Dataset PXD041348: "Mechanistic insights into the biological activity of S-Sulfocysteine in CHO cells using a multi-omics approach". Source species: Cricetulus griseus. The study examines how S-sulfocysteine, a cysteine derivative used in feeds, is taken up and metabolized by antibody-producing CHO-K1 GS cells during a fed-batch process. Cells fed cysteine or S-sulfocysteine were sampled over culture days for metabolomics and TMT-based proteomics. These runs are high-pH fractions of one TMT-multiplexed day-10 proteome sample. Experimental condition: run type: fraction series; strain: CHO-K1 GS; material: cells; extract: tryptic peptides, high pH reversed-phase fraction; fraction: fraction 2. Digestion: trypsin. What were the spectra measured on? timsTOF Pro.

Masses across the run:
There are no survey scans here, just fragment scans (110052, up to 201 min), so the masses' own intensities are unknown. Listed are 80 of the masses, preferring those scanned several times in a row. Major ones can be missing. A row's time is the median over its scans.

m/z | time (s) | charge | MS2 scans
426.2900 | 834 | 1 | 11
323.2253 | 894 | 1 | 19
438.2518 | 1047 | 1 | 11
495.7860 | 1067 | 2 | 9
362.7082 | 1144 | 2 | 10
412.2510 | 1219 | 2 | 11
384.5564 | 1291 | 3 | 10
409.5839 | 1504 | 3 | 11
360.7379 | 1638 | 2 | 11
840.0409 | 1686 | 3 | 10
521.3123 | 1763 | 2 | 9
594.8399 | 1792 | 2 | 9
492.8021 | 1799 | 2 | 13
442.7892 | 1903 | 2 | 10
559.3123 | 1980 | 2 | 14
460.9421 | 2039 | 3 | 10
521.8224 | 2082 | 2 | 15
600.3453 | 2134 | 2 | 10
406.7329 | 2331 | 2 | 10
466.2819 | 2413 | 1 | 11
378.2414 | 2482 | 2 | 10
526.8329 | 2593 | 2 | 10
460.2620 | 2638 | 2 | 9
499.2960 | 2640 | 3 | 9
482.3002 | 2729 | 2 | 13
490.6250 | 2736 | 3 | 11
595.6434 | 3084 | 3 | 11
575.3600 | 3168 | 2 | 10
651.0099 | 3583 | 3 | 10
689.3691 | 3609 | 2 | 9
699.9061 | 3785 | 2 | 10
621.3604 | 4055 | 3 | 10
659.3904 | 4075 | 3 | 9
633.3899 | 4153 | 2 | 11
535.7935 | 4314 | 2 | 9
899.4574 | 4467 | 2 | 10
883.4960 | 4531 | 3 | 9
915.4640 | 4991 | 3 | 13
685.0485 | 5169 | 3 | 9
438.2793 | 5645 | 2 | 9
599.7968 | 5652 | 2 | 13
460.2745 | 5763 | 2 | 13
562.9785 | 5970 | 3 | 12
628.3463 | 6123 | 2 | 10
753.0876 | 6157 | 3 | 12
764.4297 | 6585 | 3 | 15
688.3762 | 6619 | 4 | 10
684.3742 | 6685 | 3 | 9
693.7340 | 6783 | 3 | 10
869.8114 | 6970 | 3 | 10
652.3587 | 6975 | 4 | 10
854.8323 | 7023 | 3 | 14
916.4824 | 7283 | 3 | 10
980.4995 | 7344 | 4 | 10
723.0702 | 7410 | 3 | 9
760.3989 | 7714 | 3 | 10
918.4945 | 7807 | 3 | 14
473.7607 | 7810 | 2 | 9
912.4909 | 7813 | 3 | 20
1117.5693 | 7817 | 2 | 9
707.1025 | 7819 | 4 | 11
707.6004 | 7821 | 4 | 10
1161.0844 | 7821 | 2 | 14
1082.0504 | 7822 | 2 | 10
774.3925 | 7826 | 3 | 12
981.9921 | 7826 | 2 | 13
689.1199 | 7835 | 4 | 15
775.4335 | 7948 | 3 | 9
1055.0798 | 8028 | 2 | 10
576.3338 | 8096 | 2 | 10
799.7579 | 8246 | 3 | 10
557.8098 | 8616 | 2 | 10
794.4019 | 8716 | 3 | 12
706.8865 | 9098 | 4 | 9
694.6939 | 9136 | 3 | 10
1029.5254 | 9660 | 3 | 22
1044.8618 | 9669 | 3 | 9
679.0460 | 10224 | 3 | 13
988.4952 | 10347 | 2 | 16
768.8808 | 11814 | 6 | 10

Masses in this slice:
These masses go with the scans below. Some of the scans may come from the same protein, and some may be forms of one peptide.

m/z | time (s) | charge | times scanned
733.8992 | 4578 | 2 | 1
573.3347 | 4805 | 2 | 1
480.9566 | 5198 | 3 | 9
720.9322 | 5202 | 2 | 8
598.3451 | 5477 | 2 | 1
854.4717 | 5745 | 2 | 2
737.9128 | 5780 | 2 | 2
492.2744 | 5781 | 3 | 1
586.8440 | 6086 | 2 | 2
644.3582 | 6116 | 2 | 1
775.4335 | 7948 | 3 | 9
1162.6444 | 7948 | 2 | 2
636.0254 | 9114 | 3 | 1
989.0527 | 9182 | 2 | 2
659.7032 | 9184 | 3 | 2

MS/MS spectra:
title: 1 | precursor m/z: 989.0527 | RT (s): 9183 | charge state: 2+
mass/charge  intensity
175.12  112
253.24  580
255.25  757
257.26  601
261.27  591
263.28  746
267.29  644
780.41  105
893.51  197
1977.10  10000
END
Marked peaks: 175.12 [y1 +R], 780.41 [b5], 893.51 [b6 +L], 1977.10 [precursor]
Peptide call: [TMTpro]-AEAGFLPETELLNLR
Assignment confidence: weak
Other contenders: n/a
Source protein: Transketolase (Tkt, G3GUU5), if the peptide is right

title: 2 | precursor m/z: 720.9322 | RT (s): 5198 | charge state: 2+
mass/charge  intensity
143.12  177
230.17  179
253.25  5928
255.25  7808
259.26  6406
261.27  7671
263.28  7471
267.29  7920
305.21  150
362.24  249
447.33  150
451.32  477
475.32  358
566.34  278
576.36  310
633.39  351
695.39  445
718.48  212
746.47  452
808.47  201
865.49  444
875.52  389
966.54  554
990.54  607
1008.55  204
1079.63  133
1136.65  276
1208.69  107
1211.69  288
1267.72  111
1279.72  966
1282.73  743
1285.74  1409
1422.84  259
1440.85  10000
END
Marked peaks: 451.32 [y1 +K[TMTpro]], 566.34 [y2 +D], 695.39 [y3 +E], 808.47 [y4 +I], 865.49 [y5 +G], 966.54 [y6 +T], 1079.63 [y7 +I], 362.24 [b1 +[TMTpro]-G], 475.32 [b2 +I], 576.36 [b3 +T], 633.39 [b4 +G], 746.47 [b5 +I], 875.52 [b6 +E], 990.54 [b7 +D], 447.33 [a2], 718.48 [a5], 1440.85 [precursor], 305.21 [intact tag]
Peptide call: [TMTpro]-GITGIEDK[TMTpro]
Assignment confidence: strong
Other contenders: n/a
Source protein: Transketolase (Tkt, G3GUU5)

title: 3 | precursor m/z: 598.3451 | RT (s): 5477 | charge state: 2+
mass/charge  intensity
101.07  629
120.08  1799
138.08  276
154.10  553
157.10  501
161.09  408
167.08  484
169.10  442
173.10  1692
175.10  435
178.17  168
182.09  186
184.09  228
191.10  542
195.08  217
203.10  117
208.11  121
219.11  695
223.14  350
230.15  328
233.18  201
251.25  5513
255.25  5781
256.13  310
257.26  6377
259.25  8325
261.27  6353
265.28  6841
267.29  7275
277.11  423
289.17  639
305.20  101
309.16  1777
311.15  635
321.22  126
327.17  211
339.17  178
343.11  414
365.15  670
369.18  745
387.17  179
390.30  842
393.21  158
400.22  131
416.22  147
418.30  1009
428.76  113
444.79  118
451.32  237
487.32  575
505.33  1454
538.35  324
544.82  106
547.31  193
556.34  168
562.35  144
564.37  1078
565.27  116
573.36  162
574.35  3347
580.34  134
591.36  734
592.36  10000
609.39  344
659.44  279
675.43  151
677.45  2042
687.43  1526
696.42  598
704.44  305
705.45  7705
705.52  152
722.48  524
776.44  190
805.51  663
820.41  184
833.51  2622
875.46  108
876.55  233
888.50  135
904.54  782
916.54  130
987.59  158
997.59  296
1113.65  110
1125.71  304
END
Marked peaks: 191.10 [y2 +TA], 418.30 [b1 +[TMTpro]-I], 505.33 [b2 +S], 592.36 [b3 +S], 705.45 [b4 +I], 833.51 [b5 +Q], 904.54 [b6 +A], 487.32 [b2-H2O], 574.35 [b3-H2O], 687.43 [b4-H2O], 987.59 [b7-H2O], 390.30 [a1], 564.37 [a3], 677.45 [a4], 805.51 [a5], 400.22 [internal SIQA], 101.07 [imm Q]
Peptide call: [TMTpro]-ISSIQATTA
Assignment confidence: very strong
Other contenders: n/a
Source protein: Transketolase (Tkt, G3GUU5)

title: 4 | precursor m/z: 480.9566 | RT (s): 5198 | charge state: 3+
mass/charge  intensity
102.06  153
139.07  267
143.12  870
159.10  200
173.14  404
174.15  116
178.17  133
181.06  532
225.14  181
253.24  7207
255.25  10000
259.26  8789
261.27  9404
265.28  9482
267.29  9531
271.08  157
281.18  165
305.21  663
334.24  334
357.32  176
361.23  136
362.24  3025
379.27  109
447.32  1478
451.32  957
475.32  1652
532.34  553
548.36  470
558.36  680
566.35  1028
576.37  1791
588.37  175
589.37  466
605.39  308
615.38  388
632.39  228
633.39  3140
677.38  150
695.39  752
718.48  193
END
The same neutral mass as scan 2, at another charge and at about the same time. Shared peaks include that scan's b1, b2, b3, b4, y1, y2 and y3.
Marked peaks: 451.32 [y1 +K[TMTpro]], 566.35 [y2 +D], 695.39 [y3 +E], 362.24 [b1 +[TMTpro]-G], 475.32 [b2 +I], 576.37 [b3 +T], 633.39 [b4 +G], 677.38 [y3-H2O], 558.36 [b3-H2O], 615.38 [b4-H2O], 334.24 [a1], 447.32 [a2], 605.39 [a4], 102.06 [imm E], 305.21 [intact tag]
Peptide call: [TMTpro]-GITGIEDK[TMTpro]
Assignment confidence: very strong
Other contenders: n/a
Source protein: Transketolase (Tkt, G3GUU5)

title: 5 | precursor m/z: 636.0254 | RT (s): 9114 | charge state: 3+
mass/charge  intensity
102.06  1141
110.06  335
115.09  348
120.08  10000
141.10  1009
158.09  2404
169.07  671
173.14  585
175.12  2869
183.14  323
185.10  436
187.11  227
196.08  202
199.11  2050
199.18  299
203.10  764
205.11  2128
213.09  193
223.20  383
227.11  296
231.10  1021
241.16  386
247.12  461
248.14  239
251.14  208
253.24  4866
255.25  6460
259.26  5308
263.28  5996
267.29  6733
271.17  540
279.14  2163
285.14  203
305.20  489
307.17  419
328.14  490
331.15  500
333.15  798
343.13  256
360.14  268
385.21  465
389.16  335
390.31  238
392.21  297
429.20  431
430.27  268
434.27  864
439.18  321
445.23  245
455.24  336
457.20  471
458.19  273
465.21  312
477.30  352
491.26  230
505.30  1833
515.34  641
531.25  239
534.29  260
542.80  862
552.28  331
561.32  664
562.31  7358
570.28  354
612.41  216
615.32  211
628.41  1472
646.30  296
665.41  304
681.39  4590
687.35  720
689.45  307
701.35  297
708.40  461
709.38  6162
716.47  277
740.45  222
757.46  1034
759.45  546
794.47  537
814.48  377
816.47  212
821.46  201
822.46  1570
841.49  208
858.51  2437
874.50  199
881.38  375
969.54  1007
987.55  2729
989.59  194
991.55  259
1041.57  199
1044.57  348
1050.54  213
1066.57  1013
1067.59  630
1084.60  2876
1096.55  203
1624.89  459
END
Marked peaks: 175.12 [y1 +R], 515.34 [y4 +LNL], 628.41 [y5 +L], 757.46 [y6 +E], 858.51 [y7 +T], 987.55 [y8 +E], 1084.60 [y9 +P], 542.80 [y9^2], 434.27 [b1 +[TMTpro]-E], 505.30 [b2 +A], 562.31 [b3 +G], 709.38 [b4 +F], 822.46 [b5 +L], 158.09 [y1-NH3], 271.17 [y2-NH3], 385.21 [y3-NH3], 841.49 [y7-NH3], 969.54 [y8-H2O], 1066.57 [y9-H2O], 1067.59 [y9-NH3], 534.29 [y9-NH3^2], 477.30 [a2], 681.39 [a4], 203.10 [internal ET-CO], 213.09 [internal ET-H2O], 231.10 [internal ET], 360.14 [internal ETE], 570.28 [internal PETEL], 120.08 [imm F]
Peptide call: [TMTpro]-EAGFLPETELLNLR
Assignment confidence: very strong
Other contenders: n/a
Source protein: Transketolase (Tkt, G3GUU5)

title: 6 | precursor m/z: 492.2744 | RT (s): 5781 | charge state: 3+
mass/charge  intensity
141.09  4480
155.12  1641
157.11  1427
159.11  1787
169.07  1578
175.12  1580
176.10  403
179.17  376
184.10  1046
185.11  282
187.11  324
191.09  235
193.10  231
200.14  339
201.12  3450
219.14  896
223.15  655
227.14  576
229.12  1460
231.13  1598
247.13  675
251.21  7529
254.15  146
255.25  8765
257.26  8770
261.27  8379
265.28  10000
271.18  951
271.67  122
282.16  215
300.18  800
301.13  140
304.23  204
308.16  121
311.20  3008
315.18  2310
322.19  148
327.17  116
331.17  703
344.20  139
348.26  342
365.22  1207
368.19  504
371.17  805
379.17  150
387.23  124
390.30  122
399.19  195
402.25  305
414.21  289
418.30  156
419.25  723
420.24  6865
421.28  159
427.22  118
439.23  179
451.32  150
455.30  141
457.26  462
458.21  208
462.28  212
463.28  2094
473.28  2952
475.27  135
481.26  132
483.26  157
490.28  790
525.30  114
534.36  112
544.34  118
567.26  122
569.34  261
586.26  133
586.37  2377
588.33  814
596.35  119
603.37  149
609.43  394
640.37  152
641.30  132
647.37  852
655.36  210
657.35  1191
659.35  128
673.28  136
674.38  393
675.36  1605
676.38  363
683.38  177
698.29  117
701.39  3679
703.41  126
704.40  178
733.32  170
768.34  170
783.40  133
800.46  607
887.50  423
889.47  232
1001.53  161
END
Marked peaks: 175.12 [y1 +R], 402.25 [y3 +NI], 473.28 [y4 +A], 586.37 [y5 +I], 701.39 [y6 +D], 800.46 [y7 +V], 887.50 [y8 +S], 420.24 [b1 +[TMTpro]-D], 588.33 [b3 +AP], 675.36 [b4 +S], 889.47 [b6 +VD], 569.34 [y5-NH3], 683.38 [y6-H2O], 657.35 [b4-H2O], 463.28 [a2], 647.37 [a4], 399.19 [internal PSVD]
Peptide call: [TMTpro]-DAPSVDIANIR
Assignment confidence: very strong
Other contenders: n/a
Source protein: Transketolase (Tkt, G3GUU5)

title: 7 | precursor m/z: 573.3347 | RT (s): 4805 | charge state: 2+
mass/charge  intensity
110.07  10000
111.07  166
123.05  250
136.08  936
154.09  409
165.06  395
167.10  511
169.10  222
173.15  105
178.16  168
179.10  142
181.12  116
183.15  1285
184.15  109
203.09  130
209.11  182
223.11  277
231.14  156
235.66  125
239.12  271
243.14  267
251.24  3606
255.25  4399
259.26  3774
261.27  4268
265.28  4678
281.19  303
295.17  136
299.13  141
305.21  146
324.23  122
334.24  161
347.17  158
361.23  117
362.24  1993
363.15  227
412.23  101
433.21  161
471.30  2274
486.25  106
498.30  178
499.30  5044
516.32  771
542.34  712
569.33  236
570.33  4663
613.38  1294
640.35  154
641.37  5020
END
Marked peaks: 295.17 [y2 +LY], 362.24 [b1 +[TMTpro]-G], 499.30 [b2 +H], 570.33 [b3 +A], 641.37 [b4 +A], 334.24 [a1], 471.30 [a2], 542.34 [a3], 613.38 [a4], 169.10 [internal AP], 324.23 [internal PIL], 110.07 [imm H], 111.07 [imm H 13C]
Peptide call: [TMTpro]-GHAAPILY
Assignment confidence: strong
Other contenders: n/a
Source protein: Transketolase (Tkt, G3GUU5)

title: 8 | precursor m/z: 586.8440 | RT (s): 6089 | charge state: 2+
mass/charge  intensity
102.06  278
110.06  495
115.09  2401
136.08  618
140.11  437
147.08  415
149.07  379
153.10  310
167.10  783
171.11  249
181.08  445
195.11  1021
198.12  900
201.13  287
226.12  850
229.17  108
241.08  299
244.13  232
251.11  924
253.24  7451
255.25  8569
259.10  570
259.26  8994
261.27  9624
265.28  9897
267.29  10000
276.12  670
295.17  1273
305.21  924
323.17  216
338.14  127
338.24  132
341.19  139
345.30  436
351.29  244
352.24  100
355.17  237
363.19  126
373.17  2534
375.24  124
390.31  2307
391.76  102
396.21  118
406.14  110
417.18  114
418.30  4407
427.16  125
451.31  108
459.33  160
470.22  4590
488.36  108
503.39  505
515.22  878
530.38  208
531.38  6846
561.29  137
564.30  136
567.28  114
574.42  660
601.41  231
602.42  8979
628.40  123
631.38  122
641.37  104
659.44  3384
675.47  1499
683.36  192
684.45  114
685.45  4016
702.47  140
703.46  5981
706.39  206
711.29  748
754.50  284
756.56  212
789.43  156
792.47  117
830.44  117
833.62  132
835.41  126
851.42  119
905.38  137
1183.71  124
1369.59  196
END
Marked peaks: 276.12 [y2 +QE], 373.17 [y3 +P], 470.22 [y4 +P], 418.30 [b1 +[TMTpro]-I], 531.38 [b2 +L], 602.42 [b3 +A], 703.46 [b4 +T], 685.45 [b4-H2O], 390.31 [a1], 503.39 [a2], 574.42 [a3], 675.47 [a4], 323.17 [internal PPQ], 305.21 [intact tag]
Peptide call: [TMTpro]-ILATPPQE
Assignment confidence: very strong
Other contenders: n/a
Source protein: Transketolase (Tkt, G3GUU5)

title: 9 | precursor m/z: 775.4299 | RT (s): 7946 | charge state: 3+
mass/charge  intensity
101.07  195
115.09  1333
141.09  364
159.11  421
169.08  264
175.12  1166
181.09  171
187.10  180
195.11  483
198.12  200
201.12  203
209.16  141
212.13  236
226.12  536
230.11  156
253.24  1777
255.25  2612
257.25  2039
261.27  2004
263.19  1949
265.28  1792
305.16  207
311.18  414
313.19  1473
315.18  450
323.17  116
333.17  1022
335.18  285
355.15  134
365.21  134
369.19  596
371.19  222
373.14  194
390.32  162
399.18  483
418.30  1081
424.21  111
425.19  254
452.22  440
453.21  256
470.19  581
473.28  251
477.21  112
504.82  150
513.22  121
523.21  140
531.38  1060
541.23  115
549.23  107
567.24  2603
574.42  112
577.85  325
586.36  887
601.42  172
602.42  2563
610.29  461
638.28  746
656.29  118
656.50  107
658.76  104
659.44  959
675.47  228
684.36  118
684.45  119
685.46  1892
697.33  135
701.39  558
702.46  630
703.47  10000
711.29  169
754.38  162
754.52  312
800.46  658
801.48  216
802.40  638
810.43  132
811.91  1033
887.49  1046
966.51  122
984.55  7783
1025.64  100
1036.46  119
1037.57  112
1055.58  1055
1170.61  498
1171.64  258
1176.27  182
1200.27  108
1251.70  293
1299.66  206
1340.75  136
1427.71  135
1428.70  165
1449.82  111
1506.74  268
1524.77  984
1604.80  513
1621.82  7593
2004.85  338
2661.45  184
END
Against scan 6, this peptide measures about 849.47 Da heavier. The peaks in common include that scan's y1, y4, y5, y6, y7 and y8.
Marked peaks: 175.12 [y1 +R], 473.28 [y4 +ANI], 586.36 [y5 +I], 701.39 [y6 +D], 800.46 [y7 +V], 887.49 [y8 +S], 984.55 [y9 +P], 1055.58 [y10 +A], 1170.61 [y11 +D], 1299.66 [y12 +E], 1427.71 [y13 +Q], 1524.77 [y14 +P], 1621.82 [y15 +P], 418.30 [b1 +[TMTpro]-I], 531.38 [b2 +L], 602.42 [b3 +A], 703.47 [b4 +T], 1025.64 [b7 +PPQ], 1340.75 [b10 +EDA], 684.36 [y6-NH3], 1037.57 [y10-H2O], 1506.74 [y14-H2O], 754.38 [y14-NH3^2], 1604.80 [y15-NH3], 802.40 [y15-H2O^2], 685.46 [b4-H2O], 1251.70 [b9-H2O], 574.42 [a3], 675.47 [a4], 198.12 [internal PQ-CO], 226.12 [internal PQ], 323.17 [internal PPQ], 470.19 [internal PQED], 541.23 [internal PQEDA], 567.24 [internal PPQED], 638.28 [internal PPQEDA], 1428.70 [y13 13C]
Peptide call: [TMTpro]-ILATPPQEDAPSVDIANIR
Assignment confidence: very strong
Other contenders: n/a
Source protein: Transketolase (Tkt, G3GUU5)

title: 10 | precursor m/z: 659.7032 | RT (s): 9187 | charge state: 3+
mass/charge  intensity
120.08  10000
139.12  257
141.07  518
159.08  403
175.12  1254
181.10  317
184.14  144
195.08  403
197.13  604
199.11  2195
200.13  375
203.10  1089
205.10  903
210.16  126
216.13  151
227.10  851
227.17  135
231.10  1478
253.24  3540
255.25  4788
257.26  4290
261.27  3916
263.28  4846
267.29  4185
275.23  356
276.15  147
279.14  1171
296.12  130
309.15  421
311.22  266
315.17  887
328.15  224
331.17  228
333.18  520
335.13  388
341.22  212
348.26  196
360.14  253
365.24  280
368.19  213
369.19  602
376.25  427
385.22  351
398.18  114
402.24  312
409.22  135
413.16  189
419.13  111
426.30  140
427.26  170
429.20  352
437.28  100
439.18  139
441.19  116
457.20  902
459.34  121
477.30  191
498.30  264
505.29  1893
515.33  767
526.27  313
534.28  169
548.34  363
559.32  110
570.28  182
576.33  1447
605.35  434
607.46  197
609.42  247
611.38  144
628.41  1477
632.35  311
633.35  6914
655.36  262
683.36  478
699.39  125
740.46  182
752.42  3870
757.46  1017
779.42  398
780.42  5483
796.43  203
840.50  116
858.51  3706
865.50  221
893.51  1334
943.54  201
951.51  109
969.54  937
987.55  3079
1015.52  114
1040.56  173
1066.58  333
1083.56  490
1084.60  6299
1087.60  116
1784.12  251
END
Relative to scan 5, the neutral mass is about 71.03 Da heavier. The peaks in common include scan 5's y1, y4, y5, y6, y7, y8 and y9. Shifted by that mass: that scan's b1 to 505.29 (b2 here), b2 to 576.33 (b3 here), b3 to 633.35 (b4 here), b4 to 780.42 (b5 here), b5 to 893.51 (b6 here).
Marked peaks: 175.12 [y1 +R], 402.24 [y3 +NL], 515.33 [y4 +L], 628.41 [y5 +L], 757.46 [y6 +E], 858.51 [y7 +T], 987.55 [y8 +E], 1084.60 [y9 +P], 376.25 [b1 +[TMTpro]-A], 505.29 [b2 +E], 576.33 [b3 +A], 633.35 [b4 +G], 780.42 [b5 +F], 893.51 [b6 +L], 385.22 [y3-NH3], 498.30 [y4-NH3], 611.38 [y5-NH3], 840.50 [y7-H2O], 969.54 [y8-H2O], 1066.58 [y9-H2O], 477.30 [a2], 548.34 [a3], 752.42 [a5], 199.11 [internal PE-CO], 203.10 [internal ET-CO], 227.10 [internal PE], 227.17 [internal LL], 231.10 [internal ET], 341.22 [internal LLN], 457.20 [internal PETE], 570.28 [internal PETEL], 683.36 [internal PETELL], 120.08 [imm F]
Peptide call: [TMTpro]-AEAGFLPETELLNLR
Assignment confidence: very strong
Other contenders: n/a
Source protein: Transketolase (Tkt, G3GUU5)

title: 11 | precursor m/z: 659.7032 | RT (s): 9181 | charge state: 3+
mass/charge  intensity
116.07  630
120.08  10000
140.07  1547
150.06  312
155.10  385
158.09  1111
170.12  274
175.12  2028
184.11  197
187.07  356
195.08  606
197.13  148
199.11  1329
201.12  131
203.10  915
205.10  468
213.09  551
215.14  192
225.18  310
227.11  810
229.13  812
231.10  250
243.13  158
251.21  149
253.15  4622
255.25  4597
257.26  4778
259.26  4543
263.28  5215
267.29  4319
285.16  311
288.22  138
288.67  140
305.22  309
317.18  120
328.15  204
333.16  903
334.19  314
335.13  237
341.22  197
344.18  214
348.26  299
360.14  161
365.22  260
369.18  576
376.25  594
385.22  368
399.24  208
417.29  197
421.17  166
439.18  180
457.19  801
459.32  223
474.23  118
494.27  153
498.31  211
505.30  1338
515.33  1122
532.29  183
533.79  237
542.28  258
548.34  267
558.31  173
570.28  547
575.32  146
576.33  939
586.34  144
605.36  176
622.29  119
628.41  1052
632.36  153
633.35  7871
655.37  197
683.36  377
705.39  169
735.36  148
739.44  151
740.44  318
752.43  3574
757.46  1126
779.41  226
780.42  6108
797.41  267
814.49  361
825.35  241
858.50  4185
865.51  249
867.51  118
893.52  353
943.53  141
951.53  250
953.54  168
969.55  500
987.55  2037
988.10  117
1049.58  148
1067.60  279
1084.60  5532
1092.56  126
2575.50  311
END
Same precursor as scan 10 and at about the same time. Shared peaks include scan 10's b6, y1, y4, y5, y6, y7, y8 and y9.
Marked peaks: 175.12 [y1 +R], 515.33 [y4 +LNL], 628.41 [y5 +L], 757.46 [y6 +E], 858.50 [y7 +T], 987.55 [y8 +E], 494.27 [y8^2], 1084.60 [y9 +P], 376.25 [b1 +[TMTpro]-A], 505.30 [b2 +E], 576.33 [b3 +A], 633.35 [b4 +G], 780.42 [b5 +F], 893.52 [b6 +L], 158.09 [y1-NH3], 385.22 [y3-NH3], 498.31 [y4-NH3], 739.44 [y6-H2O], 969.55 [y8-H2O], 533.79 [y9-H2O^2], 348.26 [a1], 548.34 [a3], 605.36 [a4], 752.43 [a5], 865.51 [a6], 243.13 [internal EL], 341.22 [internal LLN], 344.18 [internal TEL], 360.14 [internal ETE], 457.19 [internal PETE], 570.28 [internal PETEL], 683.36 [internal PETELL], 120.08 [imm F], 305.22 [intact tag]
Peptide call: [TMTpro]-AEAGFLPETELLNLR
Assignment confidence: very strong
Other contenders: n/a
Source protein: Transketolase (Tkt, G3GUU5)

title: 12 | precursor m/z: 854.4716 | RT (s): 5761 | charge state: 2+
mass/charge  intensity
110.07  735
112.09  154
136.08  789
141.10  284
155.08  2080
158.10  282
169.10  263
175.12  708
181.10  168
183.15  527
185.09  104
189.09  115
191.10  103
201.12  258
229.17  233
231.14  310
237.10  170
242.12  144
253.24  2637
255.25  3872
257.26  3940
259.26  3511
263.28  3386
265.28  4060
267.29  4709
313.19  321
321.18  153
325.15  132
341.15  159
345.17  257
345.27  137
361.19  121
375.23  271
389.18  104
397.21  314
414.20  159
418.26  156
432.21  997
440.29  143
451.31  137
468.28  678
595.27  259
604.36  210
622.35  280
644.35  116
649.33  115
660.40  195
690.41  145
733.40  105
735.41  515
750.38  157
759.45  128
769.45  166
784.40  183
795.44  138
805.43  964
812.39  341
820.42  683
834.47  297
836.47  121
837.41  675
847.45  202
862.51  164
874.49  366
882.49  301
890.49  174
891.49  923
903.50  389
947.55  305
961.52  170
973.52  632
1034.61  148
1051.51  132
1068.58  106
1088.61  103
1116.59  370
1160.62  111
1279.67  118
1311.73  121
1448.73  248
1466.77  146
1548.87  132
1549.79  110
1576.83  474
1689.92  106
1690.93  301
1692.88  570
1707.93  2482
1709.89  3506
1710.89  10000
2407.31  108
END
Marked peaks: none made
Peptide call: no confident match

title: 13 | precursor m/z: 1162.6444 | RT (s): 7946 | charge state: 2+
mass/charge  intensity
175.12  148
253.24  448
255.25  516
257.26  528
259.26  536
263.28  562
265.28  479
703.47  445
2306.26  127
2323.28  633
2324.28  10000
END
Marked peaks: 175.12 [y1 +R], 703.47 [b4], 2324.28 [precursor]
Peptide call: [TMTpro]-ILATPPQEDAPSVDIANIR
Assignment confidence: weak
Other contenders: n/a
Source protein: Transketolase (Tkt, G3GUU5), if the peptide is right

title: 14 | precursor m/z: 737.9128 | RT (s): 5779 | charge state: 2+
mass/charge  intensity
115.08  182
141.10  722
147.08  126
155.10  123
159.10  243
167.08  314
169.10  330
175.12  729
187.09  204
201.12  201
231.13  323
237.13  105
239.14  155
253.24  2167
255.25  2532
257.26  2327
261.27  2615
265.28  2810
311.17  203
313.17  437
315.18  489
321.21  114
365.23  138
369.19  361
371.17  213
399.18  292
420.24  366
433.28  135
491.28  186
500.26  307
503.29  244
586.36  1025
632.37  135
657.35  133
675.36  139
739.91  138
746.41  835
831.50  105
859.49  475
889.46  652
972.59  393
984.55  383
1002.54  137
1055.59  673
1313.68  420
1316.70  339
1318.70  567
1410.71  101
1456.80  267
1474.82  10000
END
Same neutral mass as scan 6, in a different charge state and at about the same time. Shared peaks include scan 6's b1, b4, b6, y1 and y5.
Marked peaks: 175.12 [y1 +R], 586.36 [y5], 984.55 [y9], 1055.59 [y10 +A], 420.24 [b1 +[TMTpro]-D], 491.28 [b2 +A], 675.36 [b4 +PS], 889.46 [b6 +VD], 1002.54 [b7 +I], 657.35 [b4-H2O], 1474.82 [precursor]
Peptide call: [TMTpro]-DAPSVDIANIR
Assignment confidence: strong
Other contenders: n/a
Source protein: Transketolase (Tkt, G3GUU5)

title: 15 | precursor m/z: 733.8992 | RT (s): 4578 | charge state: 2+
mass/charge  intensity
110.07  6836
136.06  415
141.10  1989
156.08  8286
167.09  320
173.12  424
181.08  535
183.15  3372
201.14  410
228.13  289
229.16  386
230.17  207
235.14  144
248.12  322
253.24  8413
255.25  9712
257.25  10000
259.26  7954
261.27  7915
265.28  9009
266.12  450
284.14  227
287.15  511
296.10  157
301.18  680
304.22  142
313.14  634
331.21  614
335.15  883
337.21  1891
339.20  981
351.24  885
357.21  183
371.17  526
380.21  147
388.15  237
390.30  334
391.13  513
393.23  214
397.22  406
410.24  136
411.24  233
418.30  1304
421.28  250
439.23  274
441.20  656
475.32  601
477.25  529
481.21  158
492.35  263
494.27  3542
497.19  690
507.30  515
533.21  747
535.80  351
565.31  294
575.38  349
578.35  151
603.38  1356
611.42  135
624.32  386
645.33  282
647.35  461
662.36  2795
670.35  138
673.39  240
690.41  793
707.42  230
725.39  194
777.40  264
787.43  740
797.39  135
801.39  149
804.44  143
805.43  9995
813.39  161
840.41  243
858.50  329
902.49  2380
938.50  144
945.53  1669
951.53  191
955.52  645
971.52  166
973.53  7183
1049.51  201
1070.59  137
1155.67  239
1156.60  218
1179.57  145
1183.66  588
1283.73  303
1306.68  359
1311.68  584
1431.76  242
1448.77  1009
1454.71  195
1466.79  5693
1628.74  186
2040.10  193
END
Marked peaks: 156.08 [y1 +H], 397.22 [y3 +LQ], 494.27 [y4 +P], 565.31 [y5 +A], 662.36 [y6 +P], 777.40 [y7 +D], 1049.51 [y10 +GQS], 418.30 [b1 +[TMTpro]-L], 475.32 [b2 +G], 603.38 [b3 +Q], 690.41 [b4 +S], 805.43 [b5 +D], 902.49 [b6 +P], 973.53 [b7 +A], 1070.59 [b8 +P], 1183.66 [b9 +L], 266.12 [y2-H2O], 477.25 [y4-NH3], 645.33 [y6-NH3], 673.39 [b4-NH3], 787.43 [b5-H2O], 955.52 [b7-H2O], 390.30 [a1], 575.38 [a3], 945.53 [a7], 1155.67 [a9], 725.39 [precursor-NH3^2], 1466.79 [precursor], 339.20 [internal PLQ], 410.24 [internal APLQ], 110.07 [imm H]
Peptide call: [TMTpro]-LGQSDPAPLQH
Assignment confidence: very strong
Other contenders: n/a
Source protein: Transketolase (Tkt, G3GUU5)

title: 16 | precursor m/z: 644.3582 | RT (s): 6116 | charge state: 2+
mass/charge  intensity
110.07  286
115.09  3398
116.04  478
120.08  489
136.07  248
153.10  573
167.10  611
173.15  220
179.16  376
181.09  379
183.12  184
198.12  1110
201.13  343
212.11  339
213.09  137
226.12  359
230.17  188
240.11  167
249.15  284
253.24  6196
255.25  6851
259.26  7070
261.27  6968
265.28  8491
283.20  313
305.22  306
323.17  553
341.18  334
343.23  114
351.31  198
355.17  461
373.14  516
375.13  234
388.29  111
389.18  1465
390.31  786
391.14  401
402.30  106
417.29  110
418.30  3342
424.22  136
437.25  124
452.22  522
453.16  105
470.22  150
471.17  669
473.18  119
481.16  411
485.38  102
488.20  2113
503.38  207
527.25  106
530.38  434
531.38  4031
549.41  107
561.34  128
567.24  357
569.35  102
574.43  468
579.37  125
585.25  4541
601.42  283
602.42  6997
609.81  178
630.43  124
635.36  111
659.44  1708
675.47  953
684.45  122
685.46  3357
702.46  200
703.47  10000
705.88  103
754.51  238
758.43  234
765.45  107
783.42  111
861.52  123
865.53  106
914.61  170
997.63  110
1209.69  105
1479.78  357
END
Compared with scan 8, the neutral mass is about 115.03 Da heavier. The peaks in common include scan 8's b1, b2, b3 and b4. Moved by the same mass: scan 8's y2 to 391.14 (y3 here), y3 to 488.20 (y4 here), y4 to 585.25 (y5 here).
Marked peaks: 391.14 [y3 +QED], 488.20 [y4 +P], 585.25 [y5 +P], 418.30 [b1 +[TMTpro]-I], 531.38 [b2 +L], 602.42 [b3 +A], 703.47 [b4 +T], 471.17 [y4-NH3], 567.24 [y5-H2O], 685.46 [b4-H2O], 390.31 [a1], 574.43 [a3], 675.47 [a4], 323.17 [internal PPQ], 305.22 [intact tag]
Peptide call: [TMTpro]-ILATPPQED
Assignment confidence: very strong
Other contenders: n/a
Source protein: Transketolase (Tkt, G3GUU5)

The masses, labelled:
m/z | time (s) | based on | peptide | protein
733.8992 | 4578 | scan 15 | [TMTpro]-LGQSDPAPLQH | Tkt
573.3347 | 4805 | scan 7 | [TMTpro]-GHAAPILY | Tkt
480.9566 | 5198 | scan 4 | [TMTpro]-GITGIEDK[TMTpro] | Tkt
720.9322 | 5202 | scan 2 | [TMTpro]-GITGIEDK[TMTpro] | Tkt
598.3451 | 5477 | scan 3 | [TMTpro]-ISSIQATTA | Tkt
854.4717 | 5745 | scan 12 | no label | -
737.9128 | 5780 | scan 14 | [TMTpro]-DAPSVDIANIR | Tkt
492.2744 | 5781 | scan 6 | [TMTpro]-DAPSVDIANIR | Tkt
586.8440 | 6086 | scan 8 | [TMTpro]-ILATPPQE | Tkt
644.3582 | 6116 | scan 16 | [TMTpro]-ILATPPQED | Tkt
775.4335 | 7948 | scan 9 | [TMTpro]-ILATPPQEDAPSVDIANIR | Tkt
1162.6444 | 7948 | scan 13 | [TMTpro]-ILATPPQEDAPSVDIANIR (uncertain) | Tkt, if the peptide is right
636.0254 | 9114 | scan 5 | [TMTpro]-EAGFLPETELLNLR | Tkt
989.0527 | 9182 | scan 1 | [TMTpro]-AEAGFLPETELLNLR (uncertain) | Tkt, if the peptide is right
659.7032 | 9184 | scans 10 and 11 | [TMTpro]-AEAGFLPETELLNLR | Tkt

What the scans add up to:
- Scans 2, 3, 4, 5, 6, 7, 8, 9, 10, 11, 14, 15 and 16: 10 peptides of Transketolase (Tkt, G3GUU5). These scans cover residues 24-32, 76-83, 87-101, 187-197, 247-254 and 284-302 of its 623 residues. Scans 1 and 13 may belong here too.